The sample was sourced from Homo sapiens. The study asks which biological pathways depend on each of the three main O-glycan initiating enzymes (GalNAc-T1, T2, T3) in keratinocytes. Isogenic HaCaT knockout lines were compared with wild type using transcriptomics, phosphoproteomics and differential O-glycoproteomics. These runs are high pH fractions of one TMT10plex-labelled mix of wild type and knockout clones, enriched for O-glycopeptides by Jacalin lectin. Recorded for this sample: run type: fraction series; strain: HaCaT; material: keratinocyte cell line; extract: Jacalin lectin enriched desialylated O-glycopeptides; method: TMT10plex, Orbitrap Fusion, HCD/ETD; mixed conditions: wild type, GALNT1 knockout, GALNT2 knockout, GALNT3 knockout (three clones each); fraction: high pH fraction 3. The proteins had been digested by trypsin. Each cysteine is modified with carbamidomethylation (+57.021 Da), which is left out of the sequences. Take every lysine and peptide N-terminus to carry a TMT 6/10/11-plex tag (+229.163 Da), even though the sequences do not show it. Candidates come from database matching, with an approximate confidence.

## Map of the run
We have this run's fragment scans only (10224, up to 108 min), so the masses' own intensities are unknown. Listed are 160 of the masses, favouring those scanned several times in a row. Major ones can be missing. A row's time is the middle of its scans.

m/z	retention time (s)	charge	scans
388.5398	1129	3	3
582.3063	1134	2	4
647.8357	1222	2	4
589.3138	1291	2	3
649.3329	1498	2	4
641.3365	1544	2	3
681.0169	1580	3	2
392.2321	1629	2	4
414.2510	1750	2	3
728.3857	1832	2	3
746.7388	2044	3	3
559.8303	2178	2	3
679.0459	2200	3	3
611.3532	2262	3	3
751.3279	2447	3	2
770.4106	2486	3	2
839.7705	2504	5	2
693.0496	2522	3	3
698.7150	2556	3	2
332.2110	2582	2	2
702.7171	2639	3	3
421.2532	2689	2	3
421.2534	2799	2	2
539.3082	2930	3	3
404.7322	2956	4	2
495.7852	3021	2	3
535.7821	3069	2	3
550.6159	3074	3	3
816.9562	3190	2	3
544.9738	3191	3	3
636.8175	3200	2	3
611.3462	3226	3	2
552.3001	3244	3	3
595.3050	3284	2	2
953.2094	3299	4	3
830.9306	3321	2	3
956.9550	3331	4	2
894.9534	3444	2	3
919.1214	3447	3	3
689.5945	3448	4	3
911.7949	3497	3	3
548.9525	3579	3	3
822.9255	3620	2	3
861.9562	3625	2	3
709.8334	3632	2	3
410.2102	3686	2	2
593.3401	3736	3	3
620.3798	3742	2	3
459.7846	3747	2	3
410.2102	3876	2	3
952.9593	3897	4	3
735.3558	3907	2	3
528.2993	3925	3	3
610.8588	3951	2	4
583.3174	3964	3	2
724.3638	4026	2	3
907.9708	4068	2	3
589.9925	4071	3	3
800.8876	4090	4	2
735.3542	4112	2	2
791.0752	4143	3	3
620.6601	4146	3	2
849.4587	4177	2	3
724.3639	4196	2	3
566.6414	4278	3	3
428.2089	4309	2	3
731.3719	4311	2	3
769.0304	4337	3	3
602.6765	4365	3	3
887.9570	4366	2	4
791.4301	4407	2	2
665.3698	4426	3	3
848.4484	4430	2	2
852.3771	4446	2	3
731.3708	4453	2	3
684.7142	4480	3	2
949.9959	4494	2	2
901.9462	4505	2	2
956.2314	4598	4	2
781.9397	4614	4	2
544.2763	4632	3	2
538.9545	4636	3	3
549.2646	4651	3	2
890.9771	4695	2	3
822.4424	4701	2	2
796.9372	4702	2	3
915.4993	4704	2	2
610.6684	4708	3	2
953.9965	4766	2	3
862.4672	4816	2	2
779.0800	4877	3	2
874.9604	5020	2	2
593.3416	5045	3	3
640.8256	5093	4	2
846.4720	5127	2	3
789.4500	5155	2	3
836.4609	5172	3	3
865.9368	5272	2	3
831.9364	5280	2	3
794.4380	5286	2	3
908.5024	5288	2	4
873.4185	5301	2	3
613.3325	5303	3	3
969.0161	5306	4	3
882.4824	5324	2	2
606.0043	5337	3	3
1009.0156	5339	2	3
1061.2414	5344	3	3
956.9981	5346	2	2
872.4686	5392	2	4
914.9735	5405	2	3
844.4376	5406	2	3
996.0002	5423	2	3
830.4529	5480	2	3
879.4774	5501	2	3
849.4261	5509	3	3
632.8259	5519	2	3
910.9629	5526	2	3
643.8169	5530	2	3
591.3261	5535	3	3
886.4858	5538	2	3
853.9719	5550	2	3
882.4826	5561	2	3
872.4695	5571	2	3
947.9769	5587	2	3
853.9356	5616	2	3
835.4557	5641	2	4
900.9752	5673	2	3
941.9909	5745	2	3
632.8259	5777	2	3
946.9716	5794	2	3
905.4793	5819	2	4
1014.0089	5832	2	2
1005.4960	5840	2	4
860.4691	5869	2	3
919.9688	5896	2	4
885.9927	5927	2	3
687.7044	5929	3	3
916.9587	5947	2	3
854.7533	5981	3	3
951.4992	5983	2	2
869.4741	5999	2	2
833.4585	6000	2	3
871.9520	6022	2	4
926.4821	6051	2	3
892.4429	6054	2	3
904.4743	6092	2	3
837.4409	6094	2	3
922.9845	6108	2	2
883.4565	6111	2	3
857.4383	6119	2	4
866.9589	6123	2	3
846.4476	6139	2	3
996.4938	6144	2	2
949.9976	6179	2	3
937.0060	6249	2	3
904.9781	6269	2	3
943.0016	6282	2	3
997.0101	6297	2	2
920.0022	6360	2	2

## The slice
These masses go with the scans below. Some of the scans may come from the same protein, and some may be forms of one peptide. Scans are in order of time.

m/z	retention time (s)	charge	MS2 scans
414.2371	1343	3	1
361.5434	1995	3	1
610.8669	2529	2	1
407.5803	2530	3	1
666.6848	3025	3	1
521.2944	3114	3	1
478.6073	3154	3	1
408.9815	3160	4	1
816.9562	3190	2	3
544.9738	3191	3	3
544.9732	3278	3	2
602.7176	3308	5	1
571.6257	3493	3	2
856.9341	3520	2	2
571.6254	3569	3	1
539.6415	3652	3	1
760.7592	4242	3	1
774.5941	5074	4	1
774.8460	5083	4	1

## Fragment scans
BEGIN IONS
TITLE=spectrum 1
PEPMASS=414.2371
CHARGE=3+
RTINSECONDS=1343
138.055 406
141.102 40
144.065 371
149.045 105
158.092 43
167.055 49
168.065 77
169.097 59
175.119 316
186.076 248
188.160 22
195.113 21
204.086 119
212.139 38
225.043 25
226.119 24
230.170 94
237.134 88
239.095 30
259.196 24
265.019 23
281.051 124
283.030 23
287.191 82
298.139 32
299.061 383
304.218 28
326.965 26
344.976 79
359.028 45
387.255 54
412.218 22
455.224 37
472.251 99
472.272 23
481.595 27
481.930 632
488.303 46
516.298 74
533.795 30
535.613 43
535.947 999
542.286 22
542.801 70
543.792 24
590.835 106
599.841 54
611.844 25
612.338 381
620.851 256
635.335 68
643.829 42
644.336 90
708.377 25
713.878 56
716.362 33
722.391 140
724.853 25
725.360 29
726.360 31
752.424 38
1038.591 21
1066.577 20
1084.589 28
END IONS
Top candidate: GQTPRPAER
Confidence: about even
Annotation: 158.092 = y(1)-NH3 | 175.119 = y(1) | 230.170 = tag ion | 259.196 = a(1) | 287.191 = b(1) | 387.255 = a(2) | 455.224 = y(4)-NH3 | 472.251 = y(4) | 488.303 = a(3) | 516.298 = b(3) | 533.795 = b(8) 2+ | 620.851 = parent 2+ | 708.377 = y(6)-NH3 | 752.424 = b(5)-NH3 | 1038.591 = a(8) | 1066.577 = b(8)

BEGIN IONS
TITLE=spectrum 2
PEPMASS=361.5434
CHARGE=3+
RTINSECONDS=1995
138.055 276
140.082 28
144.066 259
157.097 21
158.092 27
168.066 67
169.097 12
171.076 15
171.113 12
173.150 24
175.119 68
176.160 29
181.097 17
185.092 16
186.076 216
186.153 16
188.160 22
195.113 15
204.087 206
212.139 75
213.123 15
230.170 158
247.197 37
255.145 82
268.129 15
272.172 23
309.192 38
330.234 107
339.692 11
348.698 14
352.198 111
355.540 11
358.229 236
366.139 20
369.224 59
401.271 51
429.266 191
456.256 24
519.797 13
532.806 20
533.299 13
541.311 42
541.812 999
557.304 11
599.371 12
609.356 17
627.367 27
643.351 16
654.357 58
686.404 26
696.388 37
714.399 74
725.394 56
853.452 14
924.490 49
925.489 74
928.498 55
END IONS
Top candidate: QAPTSPPR
Confidence: almost certain
Annotation: 158.092 = y(1)-NH3 | 175.119 = y(1) | 230.170 = tag ion | 255.145 = y(2)-NH3 | 272.172 = y(2) | 330.234 = a(1) | 352.198 = y(3)-NH3 | 355.540 = parent-H2O 3+ | 358.229 = b(1) | 369.224 = y(3) | 401.271 = a(2) | 429.266 = b(2) | 456.256 = y(4) | 541.812 = parent 2+ | 557.304 = y(5) | 599.371 = a(4) | 609.356 = b(4)-H2O | 627.367 = b(4) | 654.357 = y(6) | 686.404 = a(5) | 696.388 = b(5)-H2O | 714.399 = b(5) | 725.394 = y(7)

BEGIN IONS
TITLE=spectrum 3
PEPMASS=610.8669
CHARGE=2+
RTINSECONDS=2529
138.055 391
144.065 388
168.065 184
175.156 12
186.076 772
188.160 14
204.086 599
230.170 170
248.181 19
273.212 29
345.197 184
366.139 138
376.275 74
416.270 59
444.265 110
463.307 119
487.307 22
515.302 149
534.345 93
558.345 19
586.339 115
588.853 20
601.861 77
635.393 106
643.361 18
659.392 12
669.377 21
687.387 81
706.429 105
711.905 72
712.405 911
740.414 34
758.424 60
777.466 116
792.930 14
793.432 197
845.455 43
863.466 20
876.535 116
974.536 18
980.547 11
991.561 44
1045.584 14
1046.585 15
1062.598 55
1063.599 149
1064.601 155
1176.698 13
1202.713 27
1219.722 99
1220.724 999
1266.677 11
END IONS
Top candidate: DVAATASK
Confidence: almost certain
Annotation: 230.170 = tag ion | 345.197 = b(1) | 376.275 = y(1) | 416.270 = a(2) | 444.265 = b(2) | 463.307 = y(2) | 487.307 = a(3) | 515.302 = b(3) | 534.345 = y(3) | 558.345 = a(4) | 586.339 = b(4) | 601.861 = parent-H2O 2+ | 635.393 = y(4) | 659.392 = a(5) | 669.377 = b(5)-H2O | 687.387 = b(5) | 706.429 = y(5) | 740.414 = b(6)-H2O | 758.424 = b(6) | 777.466 = y(6) | 845.455 = b(7) | 876.535 = y(7) | 1220.724 = parent

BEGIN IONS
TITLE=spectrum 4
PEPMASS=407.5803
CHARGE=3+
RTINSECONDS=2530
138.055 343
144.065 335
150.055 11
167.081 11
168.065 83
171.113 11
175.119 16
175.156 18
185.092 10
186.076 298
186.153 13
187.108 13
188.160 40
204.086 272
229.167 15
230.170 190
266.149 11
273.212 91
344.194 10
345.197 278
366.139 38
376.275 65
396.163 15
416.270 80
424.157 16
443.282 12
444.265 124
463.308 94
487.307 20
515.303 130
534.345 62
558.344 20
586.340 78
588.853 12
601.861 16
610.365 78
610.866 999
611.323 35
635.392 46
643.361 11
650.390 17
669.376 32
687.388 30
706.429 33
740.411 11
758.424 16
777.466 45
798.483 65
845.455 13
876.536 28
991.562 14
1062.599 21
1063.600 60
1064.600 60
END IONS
The same neutral mass as scan 3, at another charge and at about the same time. Recurring here: that scan's b(7), y(1), y(2), y(3), y(4), y(5), y(6) and y(7).
Top candidate: DVAATASK
Confidence: almost certain
Annotation: 230.170 = tag ion | 345.197 = b(1) | 376.275 = y(1) | 416.270 = a(2) | 444.265 = b(2) | 463.308 = y(2) | 487.307 = a(3) | 515.303 = b(3) | 534.345 = y(3) | 558.344 = a(4) | 586.340 = b(4) | 610.866 = parent 2+ | 635.392 = y(4) | 669.376 = b(5)-H2O | 687.388 = b(5) | 706.429 = y(5) | 740.411 = b(6)-H2O | 758.424 = b(6) | 777.466 = y(6) | 845.455 = b(7) | 876.536 = y(7)

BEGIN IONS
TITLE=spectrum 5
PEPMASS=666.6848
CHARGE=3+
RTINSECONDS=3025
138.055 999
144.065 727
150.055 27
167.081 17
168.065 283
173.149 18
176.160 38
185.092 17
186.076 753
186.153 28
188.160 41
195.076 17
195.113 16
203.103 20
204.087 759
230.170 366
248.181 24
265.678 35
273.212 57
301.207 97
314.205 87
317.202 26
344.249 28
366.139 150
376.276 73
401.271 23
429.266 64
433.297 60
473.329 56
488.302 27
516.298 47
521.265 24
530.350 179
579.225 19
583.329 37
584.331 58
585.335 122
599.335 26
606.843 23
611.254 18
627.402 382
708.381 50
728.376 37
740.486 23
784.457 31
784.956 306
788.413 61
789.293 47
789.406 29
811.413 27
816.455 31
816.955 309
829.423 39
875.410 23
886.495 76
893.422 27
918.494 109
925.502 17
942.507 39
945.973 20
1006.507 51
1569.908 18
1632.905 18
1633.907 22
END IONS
Top candidate: AQSM[Oxidation]ETLPPGK and O-linked sugar of composition HexNAc1Hex1 (+365.132 Da), position not fixed by the fragments
Confidence: highly likely
Annotation: 138.055 = ox HexNAc fragment | 144.065 = ox HexNAc fragment | 168.065 = ox HexNAc-2H2O | 186.076 = ox HexNAc-H2O | 195.113 = int(PP) | 204.087 = ox HexNAc | 230.170 = tag ion | 265.678 = y(3) 2+ | 273.212 = a(1) | 301.207 = b(1) | 314.205 = y(4) 2+ | 366.139 = ox HexHexNAc | 376.276 = y(1) | 401.271 = a(2) | 429.266 = b(2) | 433.297 = y(2) | 488.302 = a(3) | 516.298 = b(3) | 530.350 = y(3) | 599.335 = b(4)-CH4SO | 627.402 = y(4) | 728.376 = b(5)-CH4SO | 740.486 = y(5) | 816.955 = Y0 2+ | 829.423 = b(6)-CH4SO | 875.410 = b(6)-H2O | 893.422 = b(6) | 918.494 = Y1 2+ | 942.507 = b(7)-CH4SO | 1006.507 = b(7) | 1632.905 = Y0 | 1633.907 = Y0 M+1

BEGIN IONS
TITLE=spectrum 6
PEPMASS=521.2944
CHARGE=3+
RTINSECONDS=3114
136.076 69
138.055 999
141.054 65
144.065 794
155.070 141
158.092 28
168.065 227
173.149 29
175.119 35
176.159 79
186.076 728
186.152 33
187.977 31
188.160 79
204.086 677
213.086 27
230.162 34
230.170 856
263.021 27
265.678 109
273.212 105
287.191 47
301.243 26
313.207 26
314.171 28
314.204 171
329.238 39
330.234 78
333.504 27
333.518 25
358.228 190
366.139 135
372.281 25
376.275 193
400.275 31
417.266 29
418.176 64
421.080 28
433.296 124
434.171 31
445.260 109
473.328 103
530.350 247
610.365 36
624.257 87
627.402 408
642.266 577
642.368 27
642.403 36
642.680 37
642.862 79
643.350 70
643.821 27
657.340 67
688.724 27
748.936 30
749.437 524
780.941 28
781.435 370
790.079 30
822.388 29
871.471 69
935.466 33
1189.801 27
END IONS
Top candidate: QSM[Oxidation]ETLPPGK
Confidence: almost certain
Annotation: 230.170 = tag ion | 265.678 = y(3) 2+ | 314.204 = y(4) 2+ | 330.234 = a(1) | 358.228 = b(1) | 376.275 = y(1) | 417.266 = a(2) | 433.296 = y(2) | 445.260 = b(2) | 530.350 = y(3) | 627.402 = y(4) | 657.340 = b(4)-CH4SO | 781.435 = parent 2+ | 822.388 = b(5) | 871.471 = b(6)-CH4SO | 935.466 = b(6)

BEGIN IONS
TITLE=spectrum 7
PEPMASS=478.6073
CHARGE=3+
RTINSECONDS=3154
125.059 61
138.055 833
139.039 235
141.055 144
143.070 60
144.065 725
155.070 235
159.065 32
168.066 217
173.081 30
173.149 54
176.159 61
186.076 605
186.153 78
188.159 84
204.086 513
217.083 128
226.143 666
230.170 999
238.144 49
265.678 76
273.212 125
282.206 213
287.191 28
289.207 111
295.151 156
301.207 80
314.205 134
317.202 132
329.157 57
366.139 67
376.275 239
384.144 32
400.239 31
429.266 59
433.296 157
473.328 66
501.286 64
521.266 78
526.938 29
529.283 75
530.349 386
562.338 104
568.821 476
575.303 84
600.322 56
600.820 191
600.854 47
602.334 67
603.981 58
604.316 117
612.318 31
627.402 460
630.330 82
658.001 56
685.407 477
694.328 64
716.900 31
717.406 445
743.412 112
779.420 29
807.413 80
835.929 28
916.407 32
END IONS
Against scan 6, the neutral mass is about 128.06 Da lighter. Recurring here: that scan's y(1), y(2), y(3), y(3) 2+, y(4) and y(4) 2+. Shifted by that mass: scan 6's b(2) to 317.202 (b(1) here), b(5) to 694.328 (b(4) here), b(6) to 807.413 (b(5) here).
Top candidate: SM[Oxidation]ETLPPGK
Confidence: almost certain
Annotation: 230.170 = tag ion | 265.678 = y(3) 2+ | 289.207 = a(1) | 314.205 = y(4) 2+ | 317.202 = b(1) | 376.275 = y(1) | 400.239 = b(2)-CH4SO | 433.296 = y(2) | 529.283 = b(3)-CH4SO | 530.349 = y(3) | 627.402 = y(4) | 630.330 = b(4)-CH4SO | 694.328 = b(4) | 717.406 = parent 2+ | 743.412 = b(5)-CH4SO | 779.420 = a(5) | 807.413 = b(5)

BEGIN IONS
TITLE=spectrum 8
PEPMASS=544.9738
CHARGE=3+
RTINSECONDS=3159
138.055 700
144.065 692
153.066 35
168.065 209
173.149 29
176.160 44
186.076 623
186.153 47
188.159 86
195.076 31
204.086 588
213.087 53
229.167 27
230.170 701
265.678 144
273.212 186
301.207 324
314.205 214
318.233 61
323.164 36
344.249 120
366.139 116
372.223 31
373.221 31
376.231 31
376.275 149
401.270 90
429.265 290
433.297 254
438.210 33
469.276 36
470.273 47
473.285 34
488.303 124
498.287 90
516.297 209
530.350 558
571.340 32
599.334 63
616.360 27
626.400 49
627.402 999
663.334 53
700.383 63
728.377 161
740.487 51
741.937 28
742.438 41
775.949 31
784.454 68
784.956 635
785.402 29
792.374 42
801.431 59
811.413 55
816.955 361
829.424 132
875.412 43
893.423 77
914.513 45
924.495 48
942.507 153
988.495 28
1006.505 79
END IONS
Relative to scan 6, the neutral mass is about 71.04 Da heavier. Recurring here: scan 6's y(1), y(2), y(3), y(3) 2+, y(4) and y(4) 2+. Shifted by that mass: scan 6's b(1) to 429.265 (b(2) here), b(2) to 516.297 (b(3) here), b(5) to 893.423 (b(6) here), b(6) to 1006.505 (b(7) here).
Top candidate: AQSM[Oxidation]ETLPPGK
Confidence: almost certain
Annotation: 230.170 = tag ion | 265.678 = y(3) 2+ | 273.212 = a(1) | 301.207 = b(1) | 314.205 = y(4) 2+ | 376.275 = y(1) | 401.270 = a(2) | 429.265 = b(2) | 433.297 = y(2) | 488.303 = a(3) | 498.287 = b(3)-H2O | 516.297 = b(3) | 530.350 = y(3) | 599.334 = b(4)-CH4SO | 627.402 = y(4) | 663.334 = b(4) | 728.377 = b(5)-CH4SO | 740.487 = y(5) | 792.374 = b(5) | 816.955 = parent 2+ | 829.424 = b(6)-CH4SO | 875.412 = b(6)-H2O | 893.423 = b(6) | 942.507 = b(7)-CH4SO | 988.495 = b(7)-H2O | 1006.505 = b(7)

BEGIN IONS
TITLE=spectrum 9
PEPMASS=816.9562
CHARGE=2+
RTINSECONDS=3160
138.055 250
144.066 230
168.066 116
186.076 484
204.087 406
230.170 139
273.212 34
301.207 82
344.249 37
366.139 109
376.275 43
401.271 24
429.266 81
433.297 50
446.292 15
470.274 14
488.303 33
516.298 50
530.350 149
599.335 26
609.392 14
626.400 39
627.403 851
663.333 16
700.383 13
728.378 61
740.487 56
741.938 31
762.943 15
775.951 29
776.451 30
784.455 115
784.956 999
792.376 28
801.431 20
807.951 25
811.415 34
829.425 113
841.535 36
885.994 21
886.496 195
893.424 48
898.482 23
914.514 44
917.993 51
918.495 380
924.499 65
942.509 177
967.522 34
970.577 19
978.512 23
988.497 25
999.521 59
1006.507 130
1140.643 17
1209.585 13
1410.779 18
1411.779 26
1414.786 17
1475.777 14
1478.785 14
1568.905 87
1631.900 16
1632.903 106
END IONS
Same neutral mass as scan 8, at another charge and at about the same time. Recurring here: scan 8's b(5), b(6), b(7), y(1), y(2), y(3), y(4) and y(5).
Top candidate: AQSM[Oxidation]ETLPPGK
Confidence: almost certain
Annotation: 230.170 = tag ion | 273.212 = a(1) | 301.207 = b(1) | 376.275 = y(1) | 401.271 = a(2) | 429.266 = b(2) | 433.297 = y(2) | 488.303 = a(3) | 516.298 = b(3) | 530.350 = y(3) | 599.335 = b(4)-CH4SO | 609.392 = y(4)-H2O | 627.403 = y(4) | 663.333 = b(4) | 728.378 = b(5)-CH4SO | 740.487 = y(5) | 784.956 = parent-CH4SO 2+ | 792.376 = b(5) | 807.951 = parent-H2O 2+ | 829.425 = b(6)-CH4SO | 841.535 = y(6) | 893.424 = b(6) | 942.509 = b(7)-CH4SO | 970.577 = y(7) | 978.512 = a(7) | 988.497 = b(7)-H2O | 1006.507 = b(7) | 1140.643 = y(9)-CH4SO | 1632.903 = parent

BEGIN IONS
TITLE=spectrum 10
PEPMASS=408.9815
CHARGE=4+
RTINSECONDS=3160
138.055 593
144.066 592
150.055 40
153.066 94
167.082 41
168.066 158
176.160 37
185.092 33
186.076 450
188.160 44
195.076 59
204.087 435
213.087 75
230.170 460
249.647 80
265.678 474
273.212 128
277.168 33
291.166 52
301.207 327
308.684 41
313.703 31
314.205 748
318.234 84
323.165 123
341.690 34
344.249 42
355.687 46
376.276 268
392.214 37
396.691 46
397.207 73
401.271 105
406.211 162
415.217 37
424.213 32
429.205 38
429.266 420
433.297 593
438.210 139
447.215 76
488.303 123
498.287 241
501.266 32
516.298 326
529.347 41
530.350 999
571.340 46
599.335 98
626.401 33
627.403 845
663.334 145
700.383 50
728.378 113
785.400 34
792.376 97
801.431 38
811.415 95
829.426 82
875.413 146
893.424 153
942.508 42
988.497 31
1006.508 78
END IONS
Same neutral mass as scan 9, at another charge and at about the same time. Shared peaks include that scan's b(4), b(5), b(6), b(7), y(1), y(2), y(3) and y(4).
Top candidate: AQSM[Oxidation]ETLPPGK
Confidence: almost certain
Annotation: 230.170 = tag ion | 265.678 = y(3) 2+ | 273.212 = a(1) | 301.207 = b(1) | 314.205 = y(4) 2+ | 376.276 = y(1) | 401.271 = a(2) | 429.266 = b(2) | 433.297 = y(2) | 488.303 = a(3) | 498.287 = b(3)-H2O | 516.298 = b(3) | 530.350 = y(3) | 599.335 = b(4)-CH4SO | 627.403 = y(4) | 663.334 = b(4) | 728.378 = b(5)-CH4SO | 792.376 = b(5) | 829.426 = b(6)-CH4SO | 875.413 = b(6)-H2O | 893.424 = b(6) | 942.508 = b(7)-CH4SO | 988.497 = b(7)-H2O | 1006.508 = b(7)

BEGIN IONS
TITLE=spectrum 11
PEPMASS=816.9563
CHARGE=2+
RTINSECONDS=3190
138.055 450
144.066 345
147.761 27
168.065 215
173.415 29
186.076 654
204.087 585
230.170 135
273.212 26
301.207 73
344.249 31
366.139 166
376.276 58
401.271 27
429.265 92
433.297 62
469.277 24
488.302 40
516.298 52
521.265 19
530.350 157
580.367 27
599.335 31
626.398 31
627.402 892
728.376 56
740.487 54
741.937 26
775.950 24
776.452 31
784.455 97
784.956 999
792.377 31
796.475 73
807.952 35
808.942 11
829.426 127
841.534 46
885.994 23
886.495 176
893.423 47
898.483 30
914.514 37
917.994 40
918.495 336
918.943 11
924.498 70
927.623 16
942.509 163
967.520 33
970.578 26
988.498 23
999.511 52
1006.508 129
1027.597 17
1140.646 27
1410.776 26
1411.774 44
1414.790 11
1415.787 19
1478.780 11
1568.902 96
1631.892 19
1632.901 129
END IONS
The same precursor as scan 9. Recurring here: scan 9's b(7), y(1), y(2), y(3), y(4), y(5), y(6) and y(7).
Top candidate: AQSM[Oxidation]ETLPPGK
Confidence: almost certain
Annotation: 230.170 = tag ion | 273.212 = a(1) | 301.207 = b(1) | 376.276 = y(1) | 401.271 = a(2) | 429.265 = b(2) | 433.297 = y(2) | 488.302 = a(3) | 516.298 = b(3) | 530.350 = y(3) | 599.335 = b(4)-CH4SO | 627.402 = y(4) | 728.376 = b(5)-CH4SO | 740.487 = y(5) | 784.956 = parent-CH4SO 2+ | 792.377 = b(5) | 807.952 = parent-H2O 2+ | 829.426 = b(6)-CH4SO | 841.534 = y(6) | 893.423 = b(6) | 942.509 = b(7)-CH4SO | 970.578 = y(7) | 988.498 = b(7)-H2O | 1006.508 = b(7) | 1140.646 = y(9)-CH4SO | 1632.901 = parent

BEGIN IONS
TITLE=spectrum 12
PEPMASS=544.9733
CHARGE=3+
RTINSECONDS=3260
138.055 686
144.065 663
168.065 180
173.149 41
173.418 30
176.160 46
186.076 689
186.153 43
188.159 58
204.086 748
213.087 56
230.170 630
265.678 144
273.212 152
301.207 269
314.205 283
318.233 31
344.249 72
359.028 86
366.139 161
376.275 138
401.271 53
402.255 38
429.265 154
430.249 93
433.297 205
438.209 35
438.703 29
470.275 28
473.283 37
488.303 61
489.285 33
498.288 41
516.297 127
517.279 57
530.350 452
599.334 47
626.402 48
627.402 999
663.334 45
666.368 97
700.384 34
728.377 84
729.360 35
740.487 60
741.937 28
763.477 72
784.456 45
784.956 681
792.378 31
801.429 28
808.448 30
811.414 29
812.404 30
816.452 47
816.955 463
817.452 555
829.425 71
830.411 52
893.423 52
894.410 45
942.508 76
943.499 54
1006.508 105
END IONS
The same neutral mass as scan 11, in a different charge state. Recurring here: that scan's b(5), b(6), b(7), y(1), y(2), y(3), y(4) and y(5).
Top candidate: AQSM[Oxidation]ETLPPGK
Confidence: almost certain
Annotation: 230.170 = tag ion | 265.678 = y(3) 2+ | 273.212 = a(1) | 301.207 = b(1) | 314.205 = y(4) 2+ | 376.275 = y(1) | 401.271 = a(2) | 429.265 = b(2) | 433.297 = y(2) | 488.303 = a(3) | 498.288 = b(3)-H2O | 516.297 = b(3) | 530.350 = y(3) | 599.334 = b(4)-CH4SO | 627.402 = y(4) | 663.334 = b(4) | 728.377 = b(5)-CH4SO | 740.487 = y(5) | 792.378 = b(5) | 816.955 = parent 2+ | 817.452 = parent 2+ M+1 | 829.425 = b(6)-CH4SO | 893.423 = b(6) | 942.508 = b(7)-CH4SO | 1006.508 = b(7)

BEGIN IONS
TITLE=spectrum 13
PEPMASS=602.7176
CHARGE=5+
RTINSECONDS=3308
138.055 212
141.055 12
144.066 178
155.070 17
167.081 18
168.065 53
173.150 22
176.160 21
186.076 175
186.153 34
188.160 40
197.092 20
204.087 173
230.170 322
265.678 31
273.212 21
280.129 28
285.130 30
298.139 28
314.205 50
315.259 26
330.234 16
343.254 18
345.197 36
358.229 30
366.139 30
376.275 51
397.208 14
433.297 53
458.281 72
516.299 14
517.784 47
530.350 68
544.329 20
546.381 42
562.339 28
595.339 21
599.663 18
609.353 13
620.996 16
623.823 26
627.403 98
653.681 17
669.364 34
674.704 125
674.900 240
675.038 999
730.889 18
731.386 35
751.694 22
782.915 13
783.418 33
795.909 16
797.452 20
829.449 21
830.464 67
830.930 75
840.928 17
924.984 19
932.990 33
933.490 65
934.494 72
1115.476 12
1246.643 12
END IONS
Compared with scan 8, this peptide measures about 1376.65 Da heavier. Shared peaks include that scan's y(1), y(2), y(3), y(3) 2+, y(4) and y(4) 2+.
Top candidate: DLHHSN[Deamidated]GEEKAQSM[Oxidation]ETLPPGK
Confidence: more likely than not
Other possibilities: DLHHSNGEEKAQ[Deamidated]SM[Oxidation]ETLPPGK (less likely)
Annotation under the best match: 230.170 = tag ion | 265.678 = y(3) 2+ | 314.205 = y(4) 2+ | 345.197 = b(1) | 376.275 = y(1) | 433.297 = y(2) | 458.281 = b(2) | 530.350 = y(3) | 595.339 = b(3) | 627.403 = y(4)

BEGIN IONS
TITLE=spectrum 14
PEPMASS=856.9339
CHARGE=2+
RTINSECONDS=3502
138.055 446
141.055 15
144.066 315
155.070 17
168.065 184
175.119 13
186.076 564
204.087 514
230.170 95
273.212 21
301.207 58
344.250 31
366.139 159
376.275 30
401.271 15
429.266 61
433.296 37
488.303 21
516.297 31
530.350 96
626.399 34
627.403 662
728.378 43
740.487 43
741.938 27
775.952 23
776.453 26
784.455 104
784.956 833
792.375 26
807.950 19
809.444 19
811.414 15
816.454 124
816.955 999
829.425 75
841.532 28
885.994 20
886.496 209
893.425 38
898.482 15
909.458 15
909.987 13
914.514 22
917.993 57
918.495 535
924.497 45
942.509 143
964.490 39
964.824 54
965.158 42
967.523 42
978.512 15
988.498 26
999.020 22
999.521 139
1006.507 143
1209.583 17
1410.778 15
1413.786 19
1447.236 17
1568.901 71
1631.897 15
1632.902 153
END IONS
Compared with scan 8, this peptide measures about 79.95 Da heavier. Shared peaks include scan 8's b(2), b(3), b(5), y(1), y(2), y(3), y(4) and y(5).
Top candidate: AQSM[Oxidation]ET[Phospho]LPPGK
Confidence: more likely than not
Annotation: 230.170 = tag ion | 273.212 = a(1) | 301.207 = b(1) | 376.275 = y(1) | 401.271 = a(2) | 429.266 = b(2) | 433.296 = y(2) | 488.303 = a(3) | 516.297 = b(3) | 530.350 = y(3) | 627.403 = y(4) | 728.378 = b(5)-CH4SO | 740.487 = y(5) | 792.375 = b(5) | 807.950 = parent-H3PO4 2+ | 988.498 = b(7)-H3PO4

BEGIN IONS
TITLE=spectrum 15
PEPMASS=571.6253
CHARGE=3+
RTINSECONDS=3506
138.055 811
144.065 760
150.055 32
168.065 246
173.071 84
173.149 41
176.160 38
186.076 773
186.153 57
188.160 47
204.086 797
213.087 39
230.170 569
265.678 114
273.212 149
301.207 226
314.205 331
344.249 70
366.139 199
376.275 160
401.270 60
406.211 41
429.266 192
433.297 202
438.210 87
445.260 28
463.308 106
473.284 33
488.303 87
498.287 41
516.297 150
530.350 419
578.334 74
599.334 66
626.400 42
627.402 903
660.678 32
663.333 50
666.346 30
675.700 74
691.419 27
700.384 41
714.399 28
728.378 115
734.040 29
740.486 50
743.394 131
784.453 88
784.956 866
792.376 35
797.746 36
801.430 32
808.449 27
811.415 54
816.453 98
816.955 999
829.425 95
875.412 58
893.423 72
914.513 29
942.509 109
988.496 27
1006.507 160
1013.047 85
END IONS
Relative to scan 8, the neutral mass is about 79.95 Da heavier. The peaks in common include that scan's b(5), y(1), y(2), y(3), y(3) 2+, y(4), y(4) 2+ and y(5).
Top candidate: AQSM[Oxidation]ET[Phospho]LPPGK
Confidence: highly likely
Annotation: 230.170 = tag ion | 265.678 = y(3) 2+ | 273.212 = a(1) | 301.207 = b(1) | 314.205 = y(4) 2+ | 376.275 = y(1) | 401.270 = a(2) | 429.266 = b(2) | 433.297 = y(2) | 488.303 = a(3) | 498.287 = b(3)-H2O | 516.297 = b(3) | 530.350 = y(3) | 599.334 = b(4)-CH4SO | 627.402 = y(4) | 663.333 = b(4) | 728.378 = b(5)-CH4SO | 740.486 = y(5) | 792.376 = b(5) | 875.412 = b(6)-H3PO4 | 988.496 = b(7)-H3PO4

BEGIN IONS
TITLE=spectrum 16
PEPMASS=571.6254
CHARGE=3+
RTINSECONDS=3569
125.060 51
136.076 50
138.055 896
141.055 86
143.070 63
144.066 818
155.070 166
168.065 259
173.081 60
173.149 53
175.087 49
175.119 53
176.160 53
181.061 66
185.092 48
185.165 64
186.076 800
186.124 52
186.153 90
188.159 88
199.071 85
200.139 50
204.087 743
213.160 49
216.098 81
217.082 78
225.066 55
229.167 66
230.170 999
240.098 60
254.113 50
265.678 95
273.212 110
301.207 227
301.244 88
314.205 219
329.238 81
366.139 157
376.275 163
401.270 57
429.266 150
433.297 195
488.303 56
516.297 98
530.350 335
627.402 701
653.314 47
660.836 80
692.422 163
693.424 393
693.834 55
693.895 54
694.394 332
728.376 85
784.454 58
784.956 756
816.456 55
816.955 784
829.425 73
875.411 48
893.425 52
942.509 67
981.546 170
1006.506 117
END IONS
The same precursor as scan 15. The peaks in common include that scan's b(2), b(3), y(1), y(2), y(3), y(3) 2+, y(4) and y(4) 2+.
Top candidate: AQSM[Oxidation]ET[Phospho]LPPGK
Confidence: highly likely
Other possibilities: AQS[Phospho]M[Oxidation]ETLPPGK (less likely)
The fragments leave the site open.
Annotation under the best match: 230.170 = tag ion | 265.678 = y(3) 2+ | 273.212 = a(1) | 301.207 = b(1) | 314.205 = y(4) 2+ | 376.275 = y(1) | 401.270 = a(2) | 429.266 = b(2) | 433.297 = y(2) | 488.303 = a(3) | 516.297 = b(3) | 530.350 = y(3) | 627.402 = y(4) | 728.376 = b(5)-CH4SO | 875.411 = b(6)-H3PO4

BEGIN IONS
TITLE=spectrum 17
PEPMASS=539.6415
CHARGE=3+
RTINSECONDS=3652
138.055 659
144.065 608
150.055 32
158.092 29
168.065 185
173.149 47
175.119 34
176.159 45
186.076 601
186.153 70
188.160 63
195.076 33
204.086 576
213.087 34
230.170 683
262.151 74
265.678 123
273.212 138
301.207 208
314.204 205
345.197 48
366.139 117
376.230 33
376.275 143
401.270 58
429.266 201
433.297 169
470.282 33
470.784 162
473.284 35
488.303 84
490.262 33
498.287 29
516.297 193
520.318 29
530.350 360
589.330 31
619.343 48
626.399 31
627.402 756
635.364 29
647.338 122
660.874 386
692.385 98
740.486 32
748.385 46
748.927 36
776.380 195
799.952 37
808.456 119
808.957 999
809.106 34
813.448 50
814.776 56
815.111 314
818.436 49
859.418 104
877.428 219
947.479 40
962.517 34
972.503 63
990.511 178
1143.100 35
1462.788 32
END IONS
Against scan 10, this peptide measures about 15.99 Da lighter. Recurring here: scan 10's b(2), b(3), y(1), y(2), y(3), y(3) 2+, y(4) and y(4) 2+. Moved by the same mass: scan 10's b(4) to 647.338, b(5) to 776.380, b(6) to 877.428, b(7) to 990.511.
Top candidate: AQSMETLPPGK
Confidence: almost certain
Annotation: 230.170 = tag ion | 265.678 = y(3) 2+ | 273.212 = a(1) | 301.207 = b(1) | 314.204 = y(4) 2+ | 376.275 = y(1) | 401.270 = a(2) | 429.266 = b(2) | 433.297 = y(2) | 488.303 = a(3) | 498.287 = b(3)-H2O | 516.297 = b(3) | 530.350 = y(3) | 619.343 = a(4) | 627.402 = y(4) | 647.338 = b(4) | 740.486 = y(5) | 748.385 = a(5) | 776.380 = b(5) | 808.957 = parent 2+ | 859.418 = b(6)-H2O | 877.428 = b(6) | 962.517 = a(7) | 972.503 = b(7)-H2O | 990.511 = b(7)

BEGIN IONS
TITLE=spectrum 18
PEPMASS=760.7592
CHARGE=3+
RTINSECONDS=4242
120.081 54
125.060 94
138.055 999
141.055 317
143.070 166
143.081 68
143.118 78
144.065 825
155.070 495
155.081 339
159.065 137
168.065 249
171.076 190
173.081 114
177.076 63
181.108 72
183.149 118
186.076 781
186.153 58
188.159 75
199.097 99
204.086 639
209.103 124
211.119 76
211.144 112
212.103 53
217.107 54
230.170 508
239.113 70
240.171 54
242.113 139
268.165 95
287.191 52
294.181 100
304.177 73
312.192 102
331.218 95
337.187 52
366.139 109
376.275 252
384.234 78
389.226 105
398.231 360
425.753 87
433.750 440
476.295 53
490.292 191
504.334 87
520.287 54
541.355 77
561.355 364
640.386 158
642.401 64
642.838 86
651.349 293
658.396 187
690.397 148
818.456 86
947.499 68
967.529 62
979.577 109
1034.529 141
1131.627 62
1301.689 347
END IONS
Top candidate: TP[Oxidation]LTHALPGLSEQEGQK
Confidence: about even
Other possibilities: TPLTH[Oxidation]ALPGLSEQEGQK (less likely)
The fragments leave the site open.
Annotation under the best match: 230.170 = tag ion | 268.165 = int(LPG) | 331.218 = b(1) | 337.187 = y(4)-NH3 2+ | 376.275 = y(1) | 389.226 = b(5)-H2O 2+ | 398.231 = b(5) 2+ | 433.750 = b(6) 2+ | 490.292 = b(7) 2+ | 504.334 = y(2) | 561.355 = y(3) | 640.386 = b(4)-H2O | 642.838 = y(10)-NH3 2+ | 651.349 = y(10) 2+ | 658.396 = b(4) | 690.397 = y(4) | 818.456 = y(5) | 947.499 = y(6) | 979.577 = b(7) | 1034.529 = y(7) | 1301.689 = y(10)

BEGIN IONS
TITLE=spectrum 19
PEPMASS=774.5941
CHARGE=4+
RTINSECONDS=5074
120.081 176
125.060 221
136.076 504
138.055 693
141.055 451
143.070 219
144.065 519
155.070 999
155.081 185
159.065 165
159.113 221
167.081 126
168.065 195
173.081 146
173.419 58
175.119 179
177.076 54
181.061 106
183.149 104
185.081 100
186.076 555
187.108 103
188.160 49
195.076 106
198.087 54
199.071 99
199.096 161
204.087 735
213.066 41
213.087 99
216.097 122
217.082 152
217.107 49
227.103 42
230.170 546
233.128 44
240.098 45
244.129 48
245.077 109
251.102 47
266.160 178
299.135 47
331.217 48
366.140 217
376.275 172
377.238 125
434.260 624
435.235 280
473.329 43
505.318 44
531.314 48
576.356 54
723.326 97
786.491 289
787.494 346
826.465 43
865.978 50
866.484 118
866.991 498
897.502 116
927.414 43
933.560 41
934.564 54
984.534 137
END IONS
Top candidate: FGPPPTASPGYSDEYEEDGFCQPYR
Confidence: highly likely
Annotation: 120.081 = immonium F | 136.076 = immonium Y | 175.119 = y(1) | 230.170 = tag ion | 377.238 = b(1) | 434.260 = b(2) | 435.235 = y(3) | 531.314 = b(3) | 723.326 = y(5) | 826.465 = b(6) | 897.502 = b(7) | 927.414 = y(7) | 984.534 = b(8)

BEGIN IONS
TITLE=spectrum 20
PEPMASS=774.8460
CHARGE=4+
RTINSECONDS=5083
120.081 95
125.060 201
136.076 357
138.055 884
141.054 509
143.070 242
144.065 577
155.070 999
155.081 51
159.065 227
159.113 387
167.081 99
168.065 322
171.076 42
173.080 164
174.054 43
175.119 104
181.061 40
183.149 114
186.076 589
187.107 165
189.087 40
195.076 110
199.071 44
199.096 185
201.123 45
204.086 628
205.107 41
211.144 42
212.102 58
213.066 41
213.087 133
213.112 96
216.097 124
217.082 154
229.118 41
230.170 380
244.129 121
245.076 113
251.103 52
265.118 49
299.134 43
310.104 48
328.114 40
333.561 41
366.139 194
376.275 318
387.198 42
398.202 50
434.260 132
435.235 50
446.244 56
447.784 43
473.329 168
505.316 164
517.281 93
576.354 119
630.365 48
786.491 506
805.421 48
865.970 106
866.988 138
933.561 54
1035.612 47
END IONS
Top candidate: no peptide assigned

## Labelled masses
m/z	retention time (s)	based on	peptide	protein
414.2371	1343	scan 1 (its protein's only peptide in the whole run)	GQTPRPAER (uncertain)	NENF, if the peptide is right (rests on one peptide)
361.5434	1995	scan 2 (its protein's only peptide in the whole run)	QAPTSPPR	IGSF8 (rests on one peptide)
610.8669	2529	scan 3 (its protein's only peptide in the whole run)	DVAATASK	MIA3 (rests on one peptide)
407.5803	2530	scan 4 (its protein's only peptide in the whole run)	DVAATASK	MIA3 (rests on one peptide)
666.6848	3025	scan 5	AQSM[Oxidation]ETLPPGK plus O-linked sugar of composition HexNAc1Hex1 (+365.132 Da), site not determined	GALNT2
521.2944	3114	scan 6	QSM[Oxidation]ETLPPGK	GALNT2
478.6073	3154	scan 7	SM[Oxidation]ETLPPGK	GALNT2
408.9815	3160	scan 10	AQSM[Oxidation]ETLPPGK	GALNT2
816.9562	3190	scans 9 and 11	AQSM[Oxidation]ETLPPGK	GALNT2
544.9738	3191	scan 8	AQSM[Oxidation]ETLPPGK	GALNT2
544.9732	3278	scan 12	AQSM[Oxidation]ETLPPGK	GALNT2
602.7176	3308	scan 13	DLHHSN[Deamidated]GEEKAQSM[Oxidation]ETLPPGK (uncertain)	GALNT2, if the peptide is right
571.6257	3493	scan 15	AQSM[Oxidation]ET[Phospho]LPPGK	GALNT2
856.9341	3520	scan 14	AQSM[Oxidation]ET[Phospho]LPPGK (uncertain)	GALNT2, if the peptide is right
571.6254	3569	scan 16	AQSM[Oxidation]ET[Phospho]LPPGK (site uncertain)	GALNT2
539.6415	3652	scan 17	AQSMETLPPGK	GALNT2
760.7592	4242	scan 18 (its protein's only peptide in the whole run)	TP[Oxidation]LTHALPGLSEQEGQK (only a guess)	GPC1, if the peptide is right (rests on one peptide)
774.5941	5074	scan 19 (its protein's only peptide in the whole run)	FGPPPTASPGYSDEYEEDGFCQPYR	ROR1 (rests on one peptide)
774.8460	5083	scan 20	not assigned	-

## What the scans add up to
- Scans 5, 6, 7, 8, 9, 10, 11, 12, 15, 16 and 17: 3 peptides of Polypeptide N-acetylgalactosaminyltransferase 2 (GALNT2, Q10471). These scans cover residues 65-75 of its 571 residues. Scans 13 and 14 may belong here too.